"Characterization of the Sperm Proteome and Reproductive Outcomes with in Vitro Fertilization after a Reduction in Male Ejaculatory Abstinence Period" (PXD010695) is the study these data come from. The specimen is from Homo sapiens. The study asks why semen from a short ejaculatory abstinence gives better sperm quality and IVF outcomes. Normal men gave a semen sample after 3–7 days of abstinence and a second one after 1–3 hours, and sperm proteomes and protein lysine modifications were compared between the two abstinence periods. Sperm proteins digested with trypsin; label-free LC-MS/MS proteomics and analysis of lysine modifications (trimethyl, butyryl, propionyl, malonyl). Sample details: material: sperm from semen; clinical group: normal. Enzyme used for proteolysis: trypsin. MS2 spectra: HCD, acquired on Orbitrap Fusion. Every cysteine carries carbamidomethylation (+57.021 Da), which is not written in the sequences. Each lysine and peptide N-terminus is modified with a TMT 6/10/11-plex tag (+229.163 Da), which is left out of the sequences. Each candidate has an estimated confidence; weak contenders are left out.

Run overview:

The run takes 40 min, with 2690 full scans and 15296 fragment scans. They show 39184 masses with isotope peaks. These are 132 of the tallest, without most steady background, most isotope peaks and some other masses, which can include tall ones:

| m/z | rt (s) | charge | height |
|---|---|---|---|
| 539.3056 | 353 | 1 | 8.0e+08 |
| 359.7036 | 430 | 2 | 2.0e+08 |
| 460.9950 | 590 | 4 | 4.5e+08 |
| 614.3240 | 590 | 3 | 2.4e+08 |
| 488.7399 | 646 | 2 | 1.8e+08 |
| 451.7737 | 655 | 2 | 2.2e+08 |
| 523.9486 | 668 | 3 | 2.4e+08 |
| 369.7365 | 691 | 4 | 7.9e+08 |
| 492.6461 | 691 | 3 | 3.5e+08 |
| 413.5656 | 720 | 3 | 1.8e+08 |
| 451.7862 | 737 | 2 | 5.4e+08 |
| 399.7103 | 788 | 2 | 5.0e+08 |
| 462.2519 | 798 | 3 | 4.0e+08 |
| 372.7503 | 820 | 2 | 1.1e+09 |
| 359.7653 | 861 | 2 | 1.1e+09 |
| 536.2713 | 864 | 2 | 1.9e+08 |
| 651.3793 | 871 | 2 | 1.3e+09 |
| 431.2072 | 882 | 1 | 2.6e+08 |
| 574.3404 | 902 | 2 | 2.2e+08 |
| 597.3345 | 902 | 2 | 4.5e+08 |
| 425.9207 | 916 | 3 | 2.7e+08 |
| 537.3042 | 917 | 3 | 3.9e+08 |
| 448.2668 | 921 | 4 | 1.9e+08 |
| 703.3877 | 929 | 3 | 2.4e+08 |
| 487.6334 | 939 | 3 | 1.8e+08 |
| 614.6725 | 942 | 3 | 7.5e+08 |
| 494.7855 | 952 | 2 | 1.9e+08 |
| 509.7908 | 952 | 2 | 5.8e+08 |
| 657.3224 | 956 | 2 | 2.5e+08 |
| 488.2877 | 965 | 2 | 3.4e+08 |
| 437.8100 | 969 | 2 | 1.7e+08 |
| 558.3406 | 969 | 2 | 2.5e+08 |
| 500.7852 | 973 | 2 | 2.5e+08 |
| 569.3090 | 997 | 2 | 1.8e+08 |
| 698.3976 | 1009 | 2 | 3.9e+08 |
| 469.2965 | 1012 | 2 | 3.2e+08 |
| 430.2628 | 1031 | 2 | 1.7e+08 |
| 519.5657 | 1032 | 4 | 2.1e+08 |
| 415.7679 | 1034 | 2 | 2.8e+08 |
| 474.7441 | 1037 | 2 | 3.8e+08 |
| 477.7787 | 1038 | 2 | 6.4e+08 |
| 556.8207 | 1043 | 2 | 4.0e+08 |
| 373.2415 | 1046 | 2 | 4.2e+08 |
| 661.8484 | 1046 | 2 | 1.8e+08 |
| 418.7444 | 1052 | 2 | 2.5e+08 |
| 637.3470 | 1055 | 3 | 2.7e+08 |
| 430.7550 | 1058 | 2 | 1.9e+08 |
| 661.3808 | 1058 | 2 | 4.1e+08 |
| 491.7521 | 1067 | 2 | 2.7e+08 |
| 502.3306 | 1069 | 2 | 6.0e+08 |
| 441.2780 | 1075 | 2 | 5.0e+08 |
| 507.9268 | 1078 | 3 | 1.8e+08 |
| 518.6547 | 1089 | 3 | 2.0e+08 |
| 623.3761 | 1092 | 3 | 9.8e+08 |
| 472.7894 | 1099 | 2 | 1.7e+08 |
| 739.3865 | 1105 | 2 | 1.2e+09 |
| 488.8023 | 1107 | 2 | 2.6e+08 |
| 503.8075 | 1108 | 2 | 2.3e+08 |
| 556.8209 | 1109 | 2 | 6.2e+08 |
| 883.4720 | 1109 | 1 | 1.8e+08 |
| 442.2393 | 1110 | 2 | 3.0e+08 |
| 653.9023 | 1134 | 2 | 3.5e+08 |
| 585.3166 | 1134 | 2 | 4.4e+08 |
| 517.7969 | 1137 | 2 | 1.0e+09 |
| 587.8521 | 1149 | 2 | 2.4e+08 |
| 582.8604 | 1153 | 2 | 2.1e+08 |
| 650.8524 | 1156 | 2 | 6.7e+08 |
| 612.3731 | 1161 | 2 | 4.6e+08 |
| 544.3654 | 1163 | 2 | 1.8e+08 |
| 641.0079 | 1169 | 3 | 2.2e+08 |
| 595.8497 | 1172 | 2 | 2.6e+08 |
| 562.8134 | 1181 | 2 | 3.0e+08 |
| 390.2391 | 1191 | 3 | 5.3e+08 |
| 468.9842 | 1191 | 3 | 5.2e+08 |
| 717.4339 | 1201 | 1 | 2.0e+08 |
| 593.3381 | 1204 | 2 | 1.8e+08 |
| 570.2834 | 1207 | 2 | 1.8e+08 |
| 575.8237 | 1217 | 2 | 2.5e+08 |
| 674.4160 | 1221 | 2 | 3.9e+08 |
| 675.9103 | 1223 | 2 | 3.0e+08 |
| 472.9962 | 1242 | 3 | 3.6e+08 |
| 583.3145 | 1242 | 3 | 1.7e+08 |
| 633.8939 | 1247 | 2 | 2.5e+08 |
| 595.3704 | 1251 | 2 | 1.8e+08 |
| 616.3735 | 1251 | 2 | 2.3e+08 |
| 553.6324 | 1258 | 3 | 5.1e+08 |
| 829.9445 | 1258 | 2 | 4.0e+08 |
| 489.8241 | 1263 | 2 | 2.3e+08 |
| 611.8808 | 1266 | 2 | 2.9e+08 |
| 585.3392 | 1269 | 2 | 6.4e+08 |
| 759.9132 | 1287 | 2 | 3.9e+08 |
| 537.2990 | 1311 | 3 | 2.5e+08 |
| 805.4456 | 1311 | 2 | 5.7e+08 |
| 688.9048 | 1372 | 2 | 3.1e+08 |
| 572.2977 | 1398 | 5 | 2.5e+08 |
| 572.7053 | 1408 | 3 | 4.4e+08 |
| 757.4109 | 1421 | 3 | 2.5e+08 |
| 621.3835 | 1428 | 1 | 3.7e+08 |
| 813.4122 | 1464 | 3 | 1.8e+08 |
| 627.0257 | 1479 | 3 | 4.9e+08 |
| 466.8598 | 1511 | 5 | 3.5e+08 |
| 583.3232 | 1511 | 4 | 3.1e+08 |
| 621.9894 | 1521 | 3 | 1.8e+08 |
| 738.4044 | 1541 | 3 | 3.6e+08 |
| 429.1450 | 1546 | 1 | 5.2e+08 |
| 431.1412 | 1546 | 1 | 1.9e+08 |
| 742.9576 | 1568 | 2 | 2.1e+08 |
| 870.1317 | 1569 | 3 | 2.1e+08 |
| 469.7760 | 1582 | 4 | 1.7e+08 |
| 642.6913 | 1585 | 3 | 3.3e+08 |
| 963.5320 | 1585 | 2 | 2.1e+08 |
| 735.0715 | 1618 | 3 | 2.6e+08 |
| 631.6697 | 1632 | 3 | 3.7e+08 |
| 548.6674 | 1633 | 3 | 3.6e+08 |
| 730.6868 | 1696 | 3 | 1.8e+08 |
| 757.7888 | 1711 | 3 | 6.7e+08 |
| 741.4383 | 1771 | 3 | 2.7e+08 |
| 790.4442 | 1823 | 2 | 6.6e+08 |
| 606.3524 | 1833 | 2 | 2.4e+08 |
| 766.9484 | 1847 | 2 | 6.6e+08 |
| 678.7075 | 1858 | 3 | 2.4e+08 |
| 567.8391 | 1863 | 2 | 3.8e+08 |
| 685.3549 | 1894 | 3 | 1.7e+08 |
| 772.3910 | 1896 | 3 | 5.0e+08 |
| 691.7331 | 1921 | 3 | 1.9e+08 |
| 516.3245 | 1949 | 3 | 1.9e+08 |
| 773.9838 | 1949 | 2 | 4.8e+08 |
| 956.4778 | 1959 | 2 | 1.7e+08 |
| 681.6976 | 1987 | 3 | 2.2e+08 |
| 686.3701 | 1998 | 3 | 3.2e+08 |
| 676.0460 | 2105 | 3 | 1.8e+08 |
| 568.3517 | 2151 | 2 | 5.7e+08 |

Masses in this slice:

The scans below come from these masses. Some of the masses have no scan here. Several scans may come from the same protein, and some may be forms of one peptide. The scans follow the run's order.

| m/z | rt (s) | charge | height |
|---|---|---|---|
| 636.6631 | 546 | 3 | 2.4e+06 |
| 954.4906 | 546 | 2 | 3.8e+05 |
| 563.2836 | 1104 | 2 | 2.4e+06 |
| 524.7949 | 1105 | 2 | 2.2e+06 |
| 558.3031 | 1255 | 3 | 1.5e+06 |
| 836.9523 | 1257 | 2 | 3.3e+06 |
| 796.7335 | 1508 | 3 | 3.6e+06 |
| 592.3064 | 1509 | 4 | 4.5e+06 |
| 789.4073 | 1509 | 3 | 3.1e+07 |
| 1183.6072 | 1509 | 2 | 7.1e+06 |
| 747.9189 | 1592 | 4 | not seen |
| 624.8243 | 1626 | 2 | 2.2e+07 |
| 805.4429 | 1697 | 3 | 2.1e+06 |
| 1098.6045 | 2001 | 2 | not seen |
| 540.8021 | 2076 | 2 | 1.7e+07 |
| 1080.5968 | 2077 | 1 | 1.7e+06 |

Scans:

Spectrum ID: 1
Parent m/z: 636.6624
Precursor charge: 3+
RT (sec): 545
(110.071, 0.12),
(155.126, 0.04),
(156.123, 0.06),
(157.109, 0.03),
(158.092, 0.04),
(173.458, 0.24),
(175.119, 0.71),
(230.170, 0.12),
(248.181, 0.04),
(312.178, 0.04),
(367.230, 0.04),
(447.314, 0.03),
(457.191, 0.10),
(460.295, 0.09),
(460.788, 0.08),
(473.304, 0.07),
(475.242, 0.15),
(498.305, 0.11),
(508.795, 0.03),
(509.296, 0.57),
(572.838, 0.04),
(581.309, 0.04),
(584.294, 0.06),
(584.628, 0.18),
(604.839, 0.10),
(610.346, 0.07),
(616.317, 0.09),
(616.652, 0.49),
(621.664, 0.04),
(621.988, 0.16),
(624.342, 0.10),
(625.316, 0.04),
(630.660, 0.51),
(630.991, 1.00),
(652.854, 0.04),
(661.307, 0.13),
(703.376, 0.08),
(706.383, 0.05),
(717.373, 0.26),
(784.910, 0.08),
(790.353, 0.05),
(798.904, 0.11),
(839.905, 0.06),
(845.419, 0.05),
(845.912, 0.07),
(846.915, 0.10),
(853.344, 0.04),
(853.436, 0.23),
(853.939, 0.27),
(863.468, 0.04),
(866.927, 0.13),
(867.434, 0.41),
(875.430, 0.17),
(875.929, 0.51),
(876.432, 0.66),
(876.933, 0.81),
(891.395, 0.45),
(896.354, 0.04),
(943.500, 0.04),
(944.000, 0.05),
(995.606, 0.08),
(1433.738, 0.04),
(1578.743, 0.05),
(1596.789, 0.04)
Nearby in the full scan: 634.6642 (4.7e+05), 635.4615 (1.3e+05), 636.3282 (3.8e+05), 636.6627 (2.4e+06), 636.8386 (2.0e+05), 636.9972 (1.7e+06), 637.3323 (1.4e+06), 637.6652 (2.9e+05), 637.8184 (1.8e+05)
Proposed sequence: HKVGDTEGEYHR + a sodium ion in place of a proton (+21.982 Da) (site open) (prob. 0.90)
From: A-kinase anchor protein 4 (AKAP4, Q5JQC9)
Peak identities: 630.991 is prec-NH3+++; 175.119 is y(1)+; 509.296 is b(5)++; 630.660 is prec-H2O+++; 891.395 is y(7)+; 867.434 is b(11)++; 717.373 is b(9)++; 475.242 is y(3)+; 661.307 is y(5)+; 110.071 is imm(H); 230.170 is tag ion; 798.904 is b(10)++; 624.342 is b(7)++; 790.353 is y(6)+; 652.854 is b(8)++; 312.178 is y(2)+; 158.092 is y(1)-NH3+; 1433.738 is b(9)+; 367.230 is b(1)+; 157.109 is y(1)-H2O+

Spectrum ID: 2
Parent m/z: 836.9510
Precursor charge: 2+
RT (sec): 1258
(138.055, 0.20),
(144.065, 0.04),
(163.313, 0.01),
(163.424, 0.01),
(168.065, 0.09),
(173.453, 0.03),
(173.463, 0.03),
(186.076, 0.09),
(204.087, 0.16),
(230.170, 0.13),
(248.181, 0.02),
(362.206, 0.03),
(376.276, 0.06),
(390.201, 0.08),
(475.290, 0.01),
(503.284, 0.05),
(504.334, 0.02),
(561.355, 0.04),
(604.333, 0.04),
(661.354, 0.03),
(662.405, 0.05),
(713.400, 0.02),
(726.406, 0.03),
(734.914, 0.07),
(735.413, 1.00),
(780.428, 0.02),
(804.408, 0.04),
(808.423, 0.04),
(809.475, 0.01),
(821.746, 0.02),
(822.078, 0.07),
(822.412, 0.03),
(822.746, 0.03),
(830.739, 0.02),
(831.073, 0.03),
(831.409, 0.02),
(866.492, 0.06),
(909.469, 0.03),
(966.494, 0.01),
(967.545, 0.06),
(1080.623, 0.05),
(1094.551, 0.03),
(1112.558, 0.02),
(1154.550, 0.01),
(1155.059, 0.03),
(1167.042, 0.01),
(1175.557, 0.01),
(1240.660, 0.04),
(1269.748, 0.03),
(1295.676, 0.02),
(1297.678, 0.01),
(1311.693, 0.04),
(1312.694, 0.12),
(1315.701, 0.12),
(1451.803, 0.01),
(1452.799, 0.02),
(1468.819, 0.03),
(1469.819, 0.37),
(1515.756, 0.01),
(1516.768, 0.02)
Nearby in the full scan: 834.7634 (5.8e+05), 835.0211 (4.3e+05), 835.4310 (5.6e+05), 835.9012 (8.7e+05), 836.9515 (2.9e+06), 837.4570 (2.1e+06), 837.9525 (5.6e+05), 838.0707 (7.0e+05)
Proposed sequence: CLTGFTGQK with O-linked sugar of composition HexNAc1 (+203.079 Da); the site is not settled (prob. 0.90)
From: NBPF family member NBPF26 (NBPF26, B4DH59) (or a close relative)
Peak identities: 735.413 is Y0++; 1469.819 is Y0+; 138.055 is ox HexNAc fragment; 204.087 is ox HexNAc; 230.170 is tag ion; 168.065 is ox HexNAc-2H2O; 186.076 is ox HexNAc-H2O; 390.201 is b(1)+; 967.545 is y(7)+; 866.492 is y(6)+; 376.276 is y(1)+; 1080.623 is y(8)+; 503.284 is b(2)+; 662.405 is y(4)+; 144.065 is ox HexNAc fragment; 561.355 is y(3)+; 808.423 is b(5)+; 604.333 is b(3)+; 1094.551 is b(8)+; 909.469 is b(6)+; 661.354 is b(4)+; 362.206 is a(1)+; 504.334 is y(2)+; 780.428 is a(5)+; 475.290 is a(2)+; 809.475 is y(5)+; 966.494 is b(7)+

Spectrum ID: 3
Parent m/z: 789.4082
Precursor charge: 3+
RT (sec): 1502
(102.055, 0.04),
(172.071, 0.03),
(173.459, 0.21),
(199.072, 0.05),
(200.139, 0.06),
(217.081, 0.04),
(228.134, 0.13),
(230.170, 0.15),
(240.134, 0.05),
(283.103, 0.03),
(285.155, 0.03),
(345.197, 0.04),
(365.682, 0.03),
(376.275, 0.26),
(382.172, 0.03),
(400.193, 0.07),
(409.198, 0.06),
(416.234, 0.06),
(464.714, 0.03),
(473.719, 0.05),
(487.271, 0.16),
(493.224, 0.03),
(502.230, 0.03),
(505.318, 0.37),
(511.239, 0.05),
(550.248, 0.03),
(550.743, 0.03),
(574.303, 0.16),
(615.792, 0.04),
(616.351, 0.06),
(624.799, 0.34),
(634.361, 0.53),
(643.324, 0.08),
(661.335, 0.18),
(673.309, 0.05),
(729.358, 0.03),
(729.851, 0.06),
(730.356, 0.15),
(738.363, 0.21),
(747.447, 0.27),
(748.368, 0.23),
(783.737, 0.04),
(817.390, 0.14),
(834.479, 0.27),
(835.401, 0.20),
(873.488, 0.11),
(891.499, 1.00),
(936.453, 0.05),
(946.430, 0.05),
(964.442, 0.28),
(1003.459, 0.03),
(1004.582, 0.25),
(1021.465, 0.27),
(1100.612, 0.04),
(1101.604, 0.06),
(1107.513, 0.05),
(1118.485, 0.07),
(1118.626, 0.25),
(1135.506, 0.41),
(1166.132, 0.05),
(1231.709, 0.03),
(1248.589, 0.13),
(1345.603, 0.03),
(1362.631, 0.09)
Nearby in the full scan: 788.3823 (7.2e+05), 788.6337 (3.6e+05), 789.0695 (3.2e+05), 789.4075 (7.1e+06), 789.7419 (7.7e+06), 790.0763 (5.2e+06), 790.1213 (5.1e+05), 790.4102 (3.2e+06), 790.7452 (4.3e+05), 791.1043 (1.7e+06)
Proposed sequence: DAASSSSEGNLNLGSLEEK (prob. 0.99)
From: A-kinase anchor protein 4 (AKAP4, Q5JQC9)
Peak identities: 891.499 is y(6)+; 634.361 is y(3)+; 1135.506 is b(10)+; 505.318 is y(2)+; 964.442 is b(8)+; 834.479 is y(5)+; 747.447 is y(4)+; 1021.465 is b(9)+; 376.275 is y(1)+; 1004.582 is y(7)+; 1118.626 is y(8)+; 748.368 is b(6)+; 835.401 is b(7)+; 661.335 is b(5)+; 487.271 is b(3)+; 574.303 is b(4)+; 730.356 is b(6)-H2O+; 230.170 is tag ion; 817.390 is b(7)-H2O+; 228.134 is int NL; 1248.589 is b(11)+; 873.488 is y(6)-H2O+; 1362.631 is b(12)+; 643.324 is b(5)-H2O+; 1118.485 is b(10)-NH3+; 616.351 is y(3)-H2O+; 200.139 is int NL-CO; 1101.604 is y(8)-NH3+; 416.234 is b(2)+; 936.453 is a(8)+; 946.430 is b(8)-H2O+; 1107.513 is a(10)+; 199.072 is int SE-H2O; 345.197 is b(1)+; 217.081 is int SE; 783.737 is prec-NH3+++; 1100.612 is y(8)-H2O+; 102.055 is imm(E); 1345.603 is b(12)-NH3+; 172.071 is int GN; 285.155 is int GNL; 1231.709 is y(9)+; 1003.459 is b(9)-H2O+

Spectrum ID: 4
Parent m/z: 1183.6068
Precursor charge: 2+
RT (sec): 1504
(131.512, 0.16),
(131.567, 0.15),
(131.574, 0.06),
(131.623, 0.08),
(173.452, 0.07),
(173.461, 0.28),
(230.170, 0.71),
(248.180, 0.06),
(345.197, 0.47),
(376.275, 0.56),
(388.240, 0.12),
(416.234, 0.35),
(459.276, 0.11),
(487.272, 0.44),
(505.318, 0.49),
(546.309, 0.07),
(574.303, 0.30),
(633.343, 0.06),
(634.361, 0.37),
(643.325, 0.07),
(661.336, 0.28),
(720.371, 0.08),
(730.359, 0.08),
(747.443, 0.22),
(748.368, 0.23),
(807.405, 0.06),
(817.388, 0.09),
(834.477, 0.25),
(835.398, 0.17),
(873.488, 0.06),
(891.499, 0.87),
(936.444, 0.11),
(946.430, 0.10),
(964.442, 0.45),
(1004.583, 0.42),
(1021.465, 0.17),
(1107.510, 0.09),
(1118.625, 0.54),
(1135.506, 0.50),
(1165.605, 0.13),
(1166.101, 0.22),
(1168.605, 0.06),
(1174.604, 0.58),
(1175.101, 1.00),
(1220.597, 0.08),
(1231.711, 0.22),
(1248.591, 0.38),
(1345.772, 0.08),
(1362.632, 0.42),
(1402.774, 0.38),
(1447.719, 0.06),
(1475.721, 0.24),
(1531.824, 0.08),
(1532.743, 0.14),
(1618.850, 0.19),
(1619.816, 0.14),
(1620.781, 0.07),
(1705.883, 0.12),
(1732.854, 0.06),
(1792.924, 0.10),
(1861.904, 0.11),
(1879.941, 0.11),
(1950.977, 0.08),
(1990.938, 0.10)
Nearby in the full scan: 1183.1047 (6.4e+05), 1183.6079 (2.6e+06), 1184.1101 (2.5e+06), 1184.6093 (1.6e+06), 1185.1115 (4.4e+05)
Same neutral mass as scan 3, at another charge and at about the same time. Recurring here: that scan's y(2)+, y(3)+, y(4)+, y(5)+, y(6)+, y(7)+, y(8)+ and y(9)+.
Proposed sequence: DAASSSSEGNLNLGSLEEK (prob. 0.99)
From: A-kinase anchor protein 4 (AKAP4, Q5JQC9)
Peak identities: 1175.101 is prec-NH3++; 891.499 is y(6)+; 230.170 is tag ion; 1174.604 is prec-H2O++; 376.275 is y(1)+; 1118.625 is y(8)+; 1135.506 is b(10)+; 505.318 is y(2)+; 345.197 is b(1)+; 964.442 is b(8)+; 487.272 is b(3)+; 1004.583 is y(7)+; 1362.632 is b(12)+; 1248.591 is b(11)+; 1402.774 is y(11)+; 634.361 is y(3)+; 416.234 is b(2)+; 574.303 is b(4)+; 661.336 is b(5)+; 834.477 is y(5)+; 1475.721 is b(13)+; 748.368 is b(6)+; 747.443 is y(4)+; 1231.711 is y(9)+; 1618.850 is y(13)+; 835.398 is b(7)+; 1021.465 is b(9)+; 1532.743 is b(14)+; 1705.883 is y(14)+; 388.240 is a(2)+; 1879.941 is y(16)+; 936.444 is a(8)+; 459.276 is a(3)+; 1861.904 is b(17)+; 1792.924 is y(15)+; 1990.938 is b(18)+; 946.430 is b(8)-H2O+; 817.388 is b(7)-H2O+; 1107.510 is a(10)+; 730.359 is b(6)-H2O+; 1531.824 is y(12)+; 1220.597 is a(11)+; 720.371 is a(6)+; 1950.977 is y(17)+; 643.325 is b(5)-H2O+; 546.309 is a(4)+; 807.405 is a(7)+; 633.343 is a(5)+; 1447.719 is a(13)+; 1732.854 is b(16)+; 873.488 is y(6)-H2O+

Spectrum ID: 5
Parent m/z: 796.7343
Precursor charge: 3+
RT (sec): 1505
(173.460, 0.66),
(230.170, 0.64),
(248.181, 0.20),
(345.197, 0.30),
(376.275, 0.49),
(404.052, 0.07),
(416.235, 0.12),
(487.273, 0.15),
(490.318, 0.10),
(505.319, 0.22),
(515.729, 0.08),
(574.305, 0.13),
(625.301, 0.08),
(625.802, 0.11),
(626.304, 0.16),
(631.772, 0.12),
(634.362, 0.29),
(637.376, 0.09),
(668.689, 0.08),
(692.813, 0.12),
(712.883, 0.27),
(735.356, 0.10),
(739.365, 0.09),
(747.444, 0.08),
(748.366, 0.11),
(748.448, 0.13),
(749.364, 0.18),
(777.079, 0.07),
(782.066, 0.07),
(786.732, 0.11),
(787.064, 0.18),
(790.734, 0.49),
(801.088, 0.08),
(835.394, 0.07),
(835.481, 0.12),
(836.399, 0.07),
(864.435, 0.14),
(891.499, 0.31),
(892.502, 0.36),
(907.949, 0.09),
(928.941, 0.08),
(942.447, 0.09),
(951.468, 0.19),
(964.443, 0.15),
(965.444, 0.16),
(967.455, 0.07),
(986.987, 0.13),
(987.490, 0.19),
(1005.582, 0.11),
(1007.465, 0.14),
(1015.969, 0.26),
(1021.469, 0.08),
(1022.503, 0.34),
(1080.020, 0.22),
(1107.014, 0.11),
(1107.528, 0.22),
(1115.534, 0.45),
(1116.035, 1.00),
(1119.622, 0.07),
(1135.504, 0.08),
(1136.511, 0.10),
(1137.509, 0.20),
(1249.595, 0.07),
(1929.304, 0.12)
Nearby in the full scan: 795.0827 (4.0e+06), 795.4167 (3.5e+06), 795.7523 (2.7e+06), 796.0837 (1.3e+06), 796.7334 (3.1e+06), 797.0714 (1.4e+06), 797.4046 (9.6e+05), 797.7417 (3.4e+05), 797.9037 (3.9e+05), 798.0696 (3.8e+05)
Proposed sequence: no reliable match

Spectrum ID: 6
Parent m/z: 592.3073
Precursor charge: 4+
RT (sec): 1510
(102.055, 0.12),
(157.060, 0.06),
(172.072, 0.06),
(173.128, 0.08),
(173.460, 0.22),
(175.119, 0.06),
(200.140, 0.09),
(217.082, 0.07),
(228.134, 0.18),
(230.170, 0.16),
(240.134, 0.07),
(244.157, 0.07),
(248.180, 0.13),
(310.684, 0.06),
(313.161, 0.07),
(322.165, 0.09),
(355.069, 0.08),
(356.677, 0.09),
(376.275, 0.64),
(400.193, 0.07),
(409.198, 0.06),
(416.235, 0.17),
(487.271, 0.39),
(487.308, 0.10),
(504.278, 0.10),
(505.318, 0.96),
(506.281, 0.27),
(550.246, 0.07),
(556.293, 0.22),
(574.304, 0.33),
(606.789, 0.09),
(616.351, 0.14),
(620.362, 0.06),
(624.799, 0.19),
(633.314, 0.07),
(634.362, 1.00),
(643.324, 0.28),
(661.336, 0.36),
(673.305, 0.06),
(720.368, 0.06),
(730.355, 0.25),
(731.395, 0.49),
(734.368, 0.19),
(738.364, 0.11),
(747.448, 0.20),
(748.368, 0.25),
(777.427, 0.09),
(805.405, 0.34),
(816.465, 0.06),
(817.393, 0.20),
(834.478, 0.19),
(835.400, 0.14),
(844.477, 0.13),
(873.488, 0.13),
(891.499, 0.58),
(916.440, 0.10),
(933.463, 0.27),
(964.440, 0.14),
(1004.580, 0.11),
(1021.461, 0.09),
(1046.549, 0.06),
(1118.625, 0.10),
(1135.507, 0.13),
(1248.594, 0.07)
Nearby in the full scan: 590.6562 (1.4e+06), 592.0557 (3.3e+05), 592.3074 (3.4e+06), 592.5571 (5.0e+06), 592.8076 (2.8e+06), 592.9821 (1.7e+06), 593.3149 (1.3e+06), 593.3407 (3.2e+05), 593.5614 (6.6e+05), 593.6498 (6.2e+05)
Same neutral mass as scan 4, in a different charge state and at about the same time. Recurring here: that scan's y(1)+, y(2)+, y(3)+, y(4)+, y(5)+, y(6)+, y(7)+ and y(8)+.
Proposed sequence: DAASSSSEGNLNLGSLEEK (prob. 0.99)
From: A-kinase anchor protein 4 (AKAP4, Q5JQC9)
Peak identities: 634.362 is y(3)+; 505.318 is y(2)+; 376.275 is y(1)+; 891.499 is y(6)+; 487.271 is b(3)+; 661.336 is b(5)+; 574.304 is b(4)+; 643.324 is b(5)-H2O+; 730.355 is b(6)-H2O+; 748.368 is b(6)+; 556.293 is b(4)-H2O+; 817.393 is b(7)-H2O+; 747.448 is y(4)+; 834.478 is y(5)+; 228.134 is int NL; 416.235 is b(2)+; 230.170 is tag ion; 616.351 is y(3)-H2O+; 835.400 is b(7)+; 964.440 is b(8)+; 873.488 is y(6)-H2O+; 1135.507 is b(10)+; 102.055 is imm(E); 1004.580 is y(7)+; 487.308 is y(2)-H2O+; 1118.625 is y(8)+; 200.140 is int NL-CO; 1021.461 is b(9)+; 1248.594 is b(11)+; 244.157 is y(2)-H2O++; 217.082 is int SE; 720.368 is a(6)+; 816.465 is y(5)-H2O+; 172.072 is int GN
Looks chimeric with: FEPQIQATESEIR, charge 3, m/z 592.98; its peaks: 175.119 is y(1)+; 504.278 is y(4)+; 506.281 is b(2)+; 731.395 is b(4)+; 734.368 is y(6)+; 805.405 is y(7)+; 844.477 is b(5)+; 933.463 is y(8)+; 1046.549 is y(9)+

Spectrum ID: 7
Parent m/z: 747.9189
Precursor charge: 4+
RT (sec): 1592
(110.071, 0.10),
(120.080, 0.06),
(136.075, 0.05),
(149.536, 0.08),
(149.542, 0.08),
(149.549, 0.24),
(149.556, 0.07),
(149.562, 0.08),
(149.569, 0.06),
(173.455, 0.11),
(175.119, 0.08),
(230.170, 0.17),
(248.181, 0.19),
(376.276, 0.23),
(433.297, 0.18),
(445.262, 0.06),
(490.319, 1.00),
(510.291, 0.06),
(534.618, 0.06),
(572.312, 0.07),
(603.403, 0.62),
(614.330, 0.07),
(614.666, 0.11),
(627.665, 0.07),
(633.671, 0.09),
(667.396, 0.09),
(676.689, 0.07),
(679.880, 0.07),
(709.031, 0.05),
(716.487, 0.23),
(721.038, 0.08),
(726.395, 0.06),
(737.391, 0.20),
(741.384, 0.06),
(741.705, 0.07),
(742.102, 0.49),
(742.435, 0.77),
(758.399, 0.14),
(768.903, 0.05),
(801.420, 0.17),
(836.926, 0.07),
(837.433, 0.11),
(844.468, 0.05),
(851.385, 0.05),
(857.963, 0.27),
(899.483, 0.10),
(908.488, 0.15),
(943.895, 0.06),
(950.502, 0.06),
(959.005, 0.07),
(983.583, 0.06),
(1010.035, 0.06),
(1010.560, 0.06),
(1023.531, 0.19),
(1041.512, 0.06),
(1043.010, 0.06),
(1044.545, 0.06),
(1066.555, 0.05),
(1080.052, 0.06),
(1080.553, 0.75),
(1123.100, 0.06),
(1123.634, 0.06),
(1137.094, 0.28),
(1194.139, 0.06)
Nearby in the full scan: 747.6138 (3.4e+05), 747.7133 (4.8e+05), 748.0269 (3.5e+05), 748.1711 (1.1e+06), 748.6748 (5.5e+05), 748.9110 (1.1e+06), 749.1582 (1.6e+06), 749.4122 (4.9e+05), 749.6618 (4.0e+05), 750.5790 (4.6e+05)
Proposed sequence: HEFQETKDQLTTENIILGGK (prob. 0.99)
From: Cilia- and flagella-associated protein 157 (CFAP157, Q5JU67)
Peak identities: 490.319 is y(3)+; 1080.553 is b(14)++; 603.403 is y(4)+; 1137.094 is b(15)++; 857.963 is b(10)++; 716.487 is y(5)+; 376.276 is y(1)+; 737.391 is b(8)++; 1023.531 is b(13)++; 433.297 is y(2)+; 230.170 is tag ion; 801.420 is b(9)++; 908.488 is b(11)++; 758.399 is b(15)+++; 110.071 is imm(H); 899.483 is b(11)-H2O++; 572.312 is b(10)+++; 679.880 is b(7)++; 959.005 is b(12)++; 120.080 is imm(F); 534.618 is b(9)+++; 950.502 is b(12)-NH3++

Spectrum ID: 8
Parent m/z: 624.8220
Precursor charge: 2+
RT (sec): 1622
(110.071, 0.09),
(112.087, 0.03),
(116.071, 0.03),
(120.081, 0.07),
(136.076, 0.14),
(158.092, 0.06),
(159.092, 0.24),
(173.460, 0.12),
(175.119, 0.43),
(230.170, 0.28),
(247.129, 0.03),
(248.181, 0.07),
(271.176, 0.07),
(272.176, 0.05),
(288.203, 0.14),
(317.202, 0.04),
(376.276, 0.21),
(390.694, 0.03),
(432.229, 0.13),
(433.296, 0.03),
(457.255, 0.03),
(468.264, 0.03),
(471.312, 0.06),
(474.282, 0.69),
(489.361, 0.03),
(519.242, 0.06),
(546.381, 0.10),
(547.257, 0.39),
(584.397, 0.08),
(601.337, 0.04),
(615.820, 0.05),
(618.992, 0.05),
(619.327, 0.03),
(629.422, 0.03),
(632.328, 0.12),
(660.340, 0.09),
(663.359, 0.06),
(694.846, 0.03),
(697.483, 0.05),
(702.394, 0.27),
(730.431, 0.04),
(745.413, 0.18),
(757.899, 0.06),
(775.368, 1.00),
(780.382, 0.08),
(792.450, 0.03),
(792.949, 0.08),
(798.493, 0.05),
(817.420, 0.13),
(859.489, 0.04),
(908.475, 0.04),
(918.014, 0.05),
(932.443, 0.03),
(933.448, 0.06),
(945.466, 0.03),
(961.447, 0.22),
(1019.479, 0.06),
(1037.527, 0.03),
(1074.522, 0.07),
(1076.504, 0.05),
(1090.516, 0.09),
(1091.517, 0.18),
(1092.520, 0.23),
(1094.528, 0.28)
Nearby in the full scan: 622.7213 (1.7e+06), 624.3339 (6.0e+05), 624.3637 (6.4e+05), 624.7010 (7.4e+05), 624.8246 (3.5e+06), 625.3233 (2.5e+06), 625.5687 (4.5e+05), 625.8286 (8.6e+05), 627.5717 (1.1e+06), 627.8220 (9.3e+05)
Proposed sequence: SDDIDWLR (prob. 0.99)
From: A-kinase anchor protein 4 (AKAP4, Q5JQC9)
Peak identities: 775.368 is b(5)+; 474.282 is y(3)+; 175.119 is y(1)+; 547.257 is b(3)+; 230.170 is tag ion; 702.394 is y(5)+; 159.092 is imm(W); 961.447 is b(6)+; 288.203 is y(2)+; 817.420 is y(6)+; 432.229 is b(2)+; 660.340 is b(4)+; 271.176 is y(2)-NH3+; 1074.522 is b(7)+; 933.448 is a(6)+; 158.092 is y(1)-NH3+; 615.820 is prec-H2O++; 317.202 is b(1)+; 457.255 is y(3)-NH3+; 932.443 is y(7)+; 112.087 is imm(R-NH3)

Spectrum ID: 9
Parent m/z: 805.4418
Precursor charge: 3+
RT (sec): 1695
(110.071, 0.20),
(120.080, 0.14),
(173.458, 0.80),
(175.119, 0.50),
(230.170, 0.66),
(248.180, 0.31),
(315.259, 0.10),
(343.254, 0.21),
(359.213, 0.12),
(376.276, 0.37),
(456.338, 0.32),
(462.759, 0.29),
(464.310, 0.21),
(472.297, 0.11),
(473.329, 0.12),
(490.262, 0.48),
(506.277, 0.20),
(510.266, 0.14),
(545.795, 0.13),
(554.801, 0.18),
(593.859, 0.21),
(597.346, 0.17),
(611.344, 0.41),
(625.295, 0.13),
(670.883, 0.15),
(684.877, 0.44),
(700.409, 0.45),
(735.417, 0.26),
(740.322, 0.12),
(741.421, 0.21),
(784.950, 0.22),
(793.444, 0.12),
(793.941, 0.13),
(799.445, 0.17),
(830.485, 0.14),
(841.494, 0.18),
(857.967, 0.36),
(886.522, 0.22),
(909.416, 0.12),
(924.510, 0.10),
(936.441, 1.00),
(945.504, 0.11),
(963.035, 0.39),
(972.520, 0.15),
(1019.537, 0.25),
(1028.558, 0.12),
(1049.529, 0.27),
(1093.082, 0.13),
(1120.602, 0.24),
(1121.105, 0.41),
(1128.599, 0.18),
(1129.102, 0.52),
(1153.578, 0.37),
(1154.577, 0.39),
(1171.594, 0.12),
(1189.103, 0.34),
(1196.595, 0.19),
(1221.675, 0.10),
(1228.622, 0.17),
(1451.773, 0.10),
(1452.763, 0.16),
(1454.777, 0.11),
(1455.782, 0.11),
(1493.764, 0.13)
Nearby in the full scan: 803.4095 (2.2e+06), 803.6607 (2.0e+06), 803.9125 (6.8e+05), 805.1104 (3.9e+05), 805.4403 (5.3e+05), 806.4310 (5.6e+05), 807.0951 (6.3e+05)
Proposed sequence: ELLDEKGPEVLQDSLDR (prob. 0.99)
From: NBPF family member NBPF26 (NBPF26, B4DH59) (or a close relative)
Peak identities: 230.170 is tag ion; 175.119 is y(1)+; 490.262 is y(4)+; 700.409 is b(4)+; 1121.105 is b(16)++ 13C; 963.035 is b(13)++; 1154.577 is y(10)-NH3+; 1153.578 is y(10)-H2O+; 857.967 is y(13)++; 735.417 is b(9)++; 1120.602 is b(16)++; 784.950 is b(10)++; 593.859 is b(6)++; 841.494 is b(11)++; 799.445 is prec-H2O+++; 1228.622 is y(11)+; 793.941 is y(12)++ 13C; 1028.558 is y(16)++; 1171.594 is y(10)+; 359.213 is b(1)+; 793.444 is y(12)++; 472.297 is b(2)+; 945.504 is y(8)+
Looks chimeric with: RPTPQDSPIFLPVDDTSFR, charge 3, m/z 806.43; its peaks: 510.266 is y(4)+; 625.295 is y(5)+; 740.322 is y(6)+; 924.510 is b(6)+; 936.441 is y(8)+; 1049.529 is y(9)+; 1196.595 is y(10)+; 1221.675 is b(9)+; 1493.764 is y(13)+

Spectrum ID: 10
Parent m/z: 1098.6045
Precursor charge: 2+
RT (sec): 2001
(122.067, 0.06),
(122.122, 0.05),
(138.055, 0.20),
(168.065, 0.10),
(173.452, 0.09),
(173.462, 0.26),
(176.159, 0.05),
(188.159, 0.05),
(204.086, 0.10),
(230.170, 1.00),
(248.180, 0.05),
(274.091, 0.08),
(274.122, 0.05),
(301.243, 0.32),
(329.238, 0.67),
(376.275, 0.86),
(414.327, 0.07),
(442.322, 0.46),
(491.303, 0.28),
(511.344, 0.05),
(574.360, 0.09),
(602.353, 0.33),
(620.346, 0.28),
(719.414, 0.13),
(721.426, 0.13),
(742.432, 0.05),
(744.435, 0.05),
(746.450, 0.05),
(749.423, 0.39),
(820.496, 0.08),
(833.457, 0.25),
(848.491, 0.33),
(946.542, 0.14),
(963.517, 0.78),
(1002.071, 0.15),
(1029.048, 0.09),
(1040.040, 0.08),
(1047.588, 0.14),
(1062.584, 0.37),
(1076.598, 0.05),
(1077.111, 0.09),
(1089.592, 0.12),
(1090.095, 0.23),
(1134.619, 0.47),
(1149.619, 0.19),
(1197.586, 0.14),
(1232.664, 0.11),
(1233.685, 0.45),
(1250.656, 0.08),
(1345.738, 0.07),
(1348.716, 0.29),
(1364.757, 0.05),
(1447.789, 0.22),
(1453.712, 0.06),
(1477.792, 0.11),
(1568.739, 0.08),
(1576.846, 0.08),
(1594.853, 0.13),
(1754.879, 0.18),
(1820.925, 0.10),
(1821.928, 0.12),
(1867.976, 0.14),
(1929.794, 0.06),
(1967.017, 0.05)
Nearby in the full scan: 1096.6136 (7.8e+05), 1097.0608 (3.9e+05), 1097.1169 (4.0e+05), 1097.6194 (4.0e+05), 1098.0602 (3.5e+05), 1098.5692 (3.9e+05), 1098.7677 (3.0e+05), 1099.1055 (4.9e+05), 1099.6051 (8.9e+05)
Proposed sequence: VICFVDVSTLNVEDK (prob. 0.99)
From: A-kinase anchor protein 4 (AKAP4, Q5JQC9)
Peak identities: 230.170 is tag ion; 376.275 is y(1)+; 963.517 is b(6)+; 329.238 is b(1)+; 1134.619 is y(8)+; 442.322 is b(2)+; 1233.685 is y(9)+; 749.423 is b(4)+; 1062.584 is b(7)+; 848.491 is b(5)+; 602.353 is b(3)+; 301.243 is a(1)+; 1348.716 is y(10)+; 491.303 is y(2)+; 620.346 is y(3)+; 833.457 is y(5)+; 1090.095 is prec-NH3++; 1447.789 is y(11)+; 1149.619 is b(8)+; 1754.879 is y(13)+; 1047.588 is y(7)+; 1867.976 is y(14)+; 946.542 is y(6)+; 719.414 is y(4)+; 1594.853 is y(12)+; 721.426 is a(4)+; 1821.928 is b(14)+ 13C; 1089.592 is prec-H2O++; 1232.664 is b(9)-H2O+; 1477.792 is b(11)+; 1820.925 is b(14)+; 574.360 is a(3)+; 820.496 is a(5)+; 1250.656 is b(9)+; 1345.738 is b(10)-H2O+; 414.327 is a(2)+; 274.122 is int IC

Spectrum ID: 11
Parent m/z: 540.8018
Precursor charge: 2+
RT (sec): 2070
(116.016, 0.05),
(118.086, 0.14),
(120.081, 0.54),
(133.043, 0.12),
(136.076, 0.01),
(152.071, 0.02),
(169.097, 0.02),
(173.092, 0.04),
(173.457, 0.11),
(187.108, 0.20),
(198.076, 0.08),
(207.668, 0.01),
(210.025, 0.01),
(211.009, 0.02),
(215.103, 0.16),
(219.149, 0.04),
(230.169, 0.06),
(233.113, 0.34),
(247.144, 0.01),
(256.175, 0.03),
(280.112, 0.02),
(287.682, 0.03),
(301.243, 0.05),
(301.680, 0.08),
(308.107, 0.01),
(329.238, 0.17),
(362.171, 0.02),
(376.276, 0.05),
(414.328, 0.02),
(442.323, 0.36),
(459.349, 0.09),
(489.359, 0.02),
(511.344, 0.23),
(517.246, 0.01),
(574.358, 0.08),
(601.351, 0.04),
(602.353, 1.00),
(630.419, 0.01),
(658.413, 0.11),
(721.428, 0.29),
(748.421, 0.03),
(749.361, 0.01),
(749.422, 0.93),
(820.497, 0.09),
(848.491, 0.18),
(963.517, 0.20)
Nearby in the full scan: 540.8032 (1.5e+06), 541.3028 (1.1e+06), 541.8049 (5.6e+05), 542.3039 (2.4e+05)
Compared with scan 10, the neutral mass is about 1115.61 Da lighter. Recurring here: scan 10's b(1)+, b(2)+, b(3)+, b(4)+, b(5)+ and b(6)+. Shifted by that mass: that scan's y(10)+ to 233.113 (y(2)+ here).
Proposed sequence: VICFVDV (prob. 0.99)
From: A-kinase anchor protein 4 (AKAP4, Q5JQC9)
Peak identities: 602.353 is b(3)+; 749.422 is b(4)+; 120.081 is imm(F); 442.323 is b(2)+; 233.113 is y(2)+; 721.428 is a(4)+; 963.517 is b(6)+; 848.491 is b(5)+; 329.238 is b(1)+; 215.103 is y(2)-H2O+; 118.086 is y(1)+; 133.043 is imm(C(cam)); 820.497 is a(5)+; 574.358 is a(3)+; 230.169 is tag ion; 301.243 is a(1)+; 219.149 is int FV-CO; 414.328 is a(2)+; 280.112 is int CF-CO; 362.171 is int FVD; 247.144 is int FV; 308.107 is int CF

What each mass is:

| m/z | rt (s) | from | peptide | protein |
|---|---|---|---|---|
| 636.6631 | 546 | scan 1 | HKVGDTEGEYHR and a sodium ion in place of a proton (+21.982 Da), position not fixed by the fragments | AKAP4 |
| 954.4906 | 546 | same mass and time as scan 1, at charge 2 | HKVGDTEGEYHR, carrying a sodium ion in place of a proton (+21.982 Da) at an undetermined site | AKAP4 |
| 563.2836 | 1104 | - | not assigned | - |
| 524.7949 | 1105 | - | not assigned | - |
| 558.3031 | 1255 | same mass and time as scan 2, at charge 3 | CLTGFTGQK with O-linked sugar of composition HexNAc1 (+203.079 Da); the site is not settled | NBPF26 (or a close relative) |
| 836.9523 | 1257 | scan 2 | CLTGFTGQK and O-linked sugar of composition HexNAc1 (+203.079 Da), position not fixed by the fragments | NBPF26 (or a close relative) |
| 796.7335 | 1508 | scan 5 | not assigned | - |
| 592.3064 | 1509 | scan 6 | DAASSSSEGNLNLGSLEEK | AKAP4 |
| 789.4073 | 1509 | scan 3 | DAASSSSEGNLNLGSLEEK | AKAP4 |
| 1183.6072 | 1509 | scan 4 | DAASSSSEGNLNLGSLEEK | AKAP4 |
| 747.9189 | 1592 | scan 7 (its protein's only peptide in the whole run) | HEFQETKDQLTTENIILGGK | CFAP157 (rests on one peptide) |
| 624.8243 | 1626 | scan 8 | SDDIDWLR | AKAP4 |
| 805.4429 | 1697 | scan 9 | ELLDEKGPEVLQDSLDR | NBPF26 (or a close relative) |
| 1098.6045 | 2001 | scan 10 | VICFVDVSTLNVEDK | AKAP4 |
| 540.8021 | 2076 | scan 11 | VICFVDV | AKAP4 |
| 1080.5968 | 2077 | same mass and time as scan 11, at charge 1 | VICFVDV | AKAP4 |

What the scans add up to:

- Scans 1, 3, 4, 6, 8, 10 and 11: 5 peptides of A-kinase anchor protein 4 (AKAP4, Q5JQC9). These scans cover residues 11-18, 41-55, 59-77 and 138-149 of its 854 residues.
- Scans 2 and 9: 2 peptides of NBPF family member NBPF26 (NBPF26, B4DH59). These scans cover residues 170-178 and 884-900 of its 1673 residues. Each could also come from a close relative.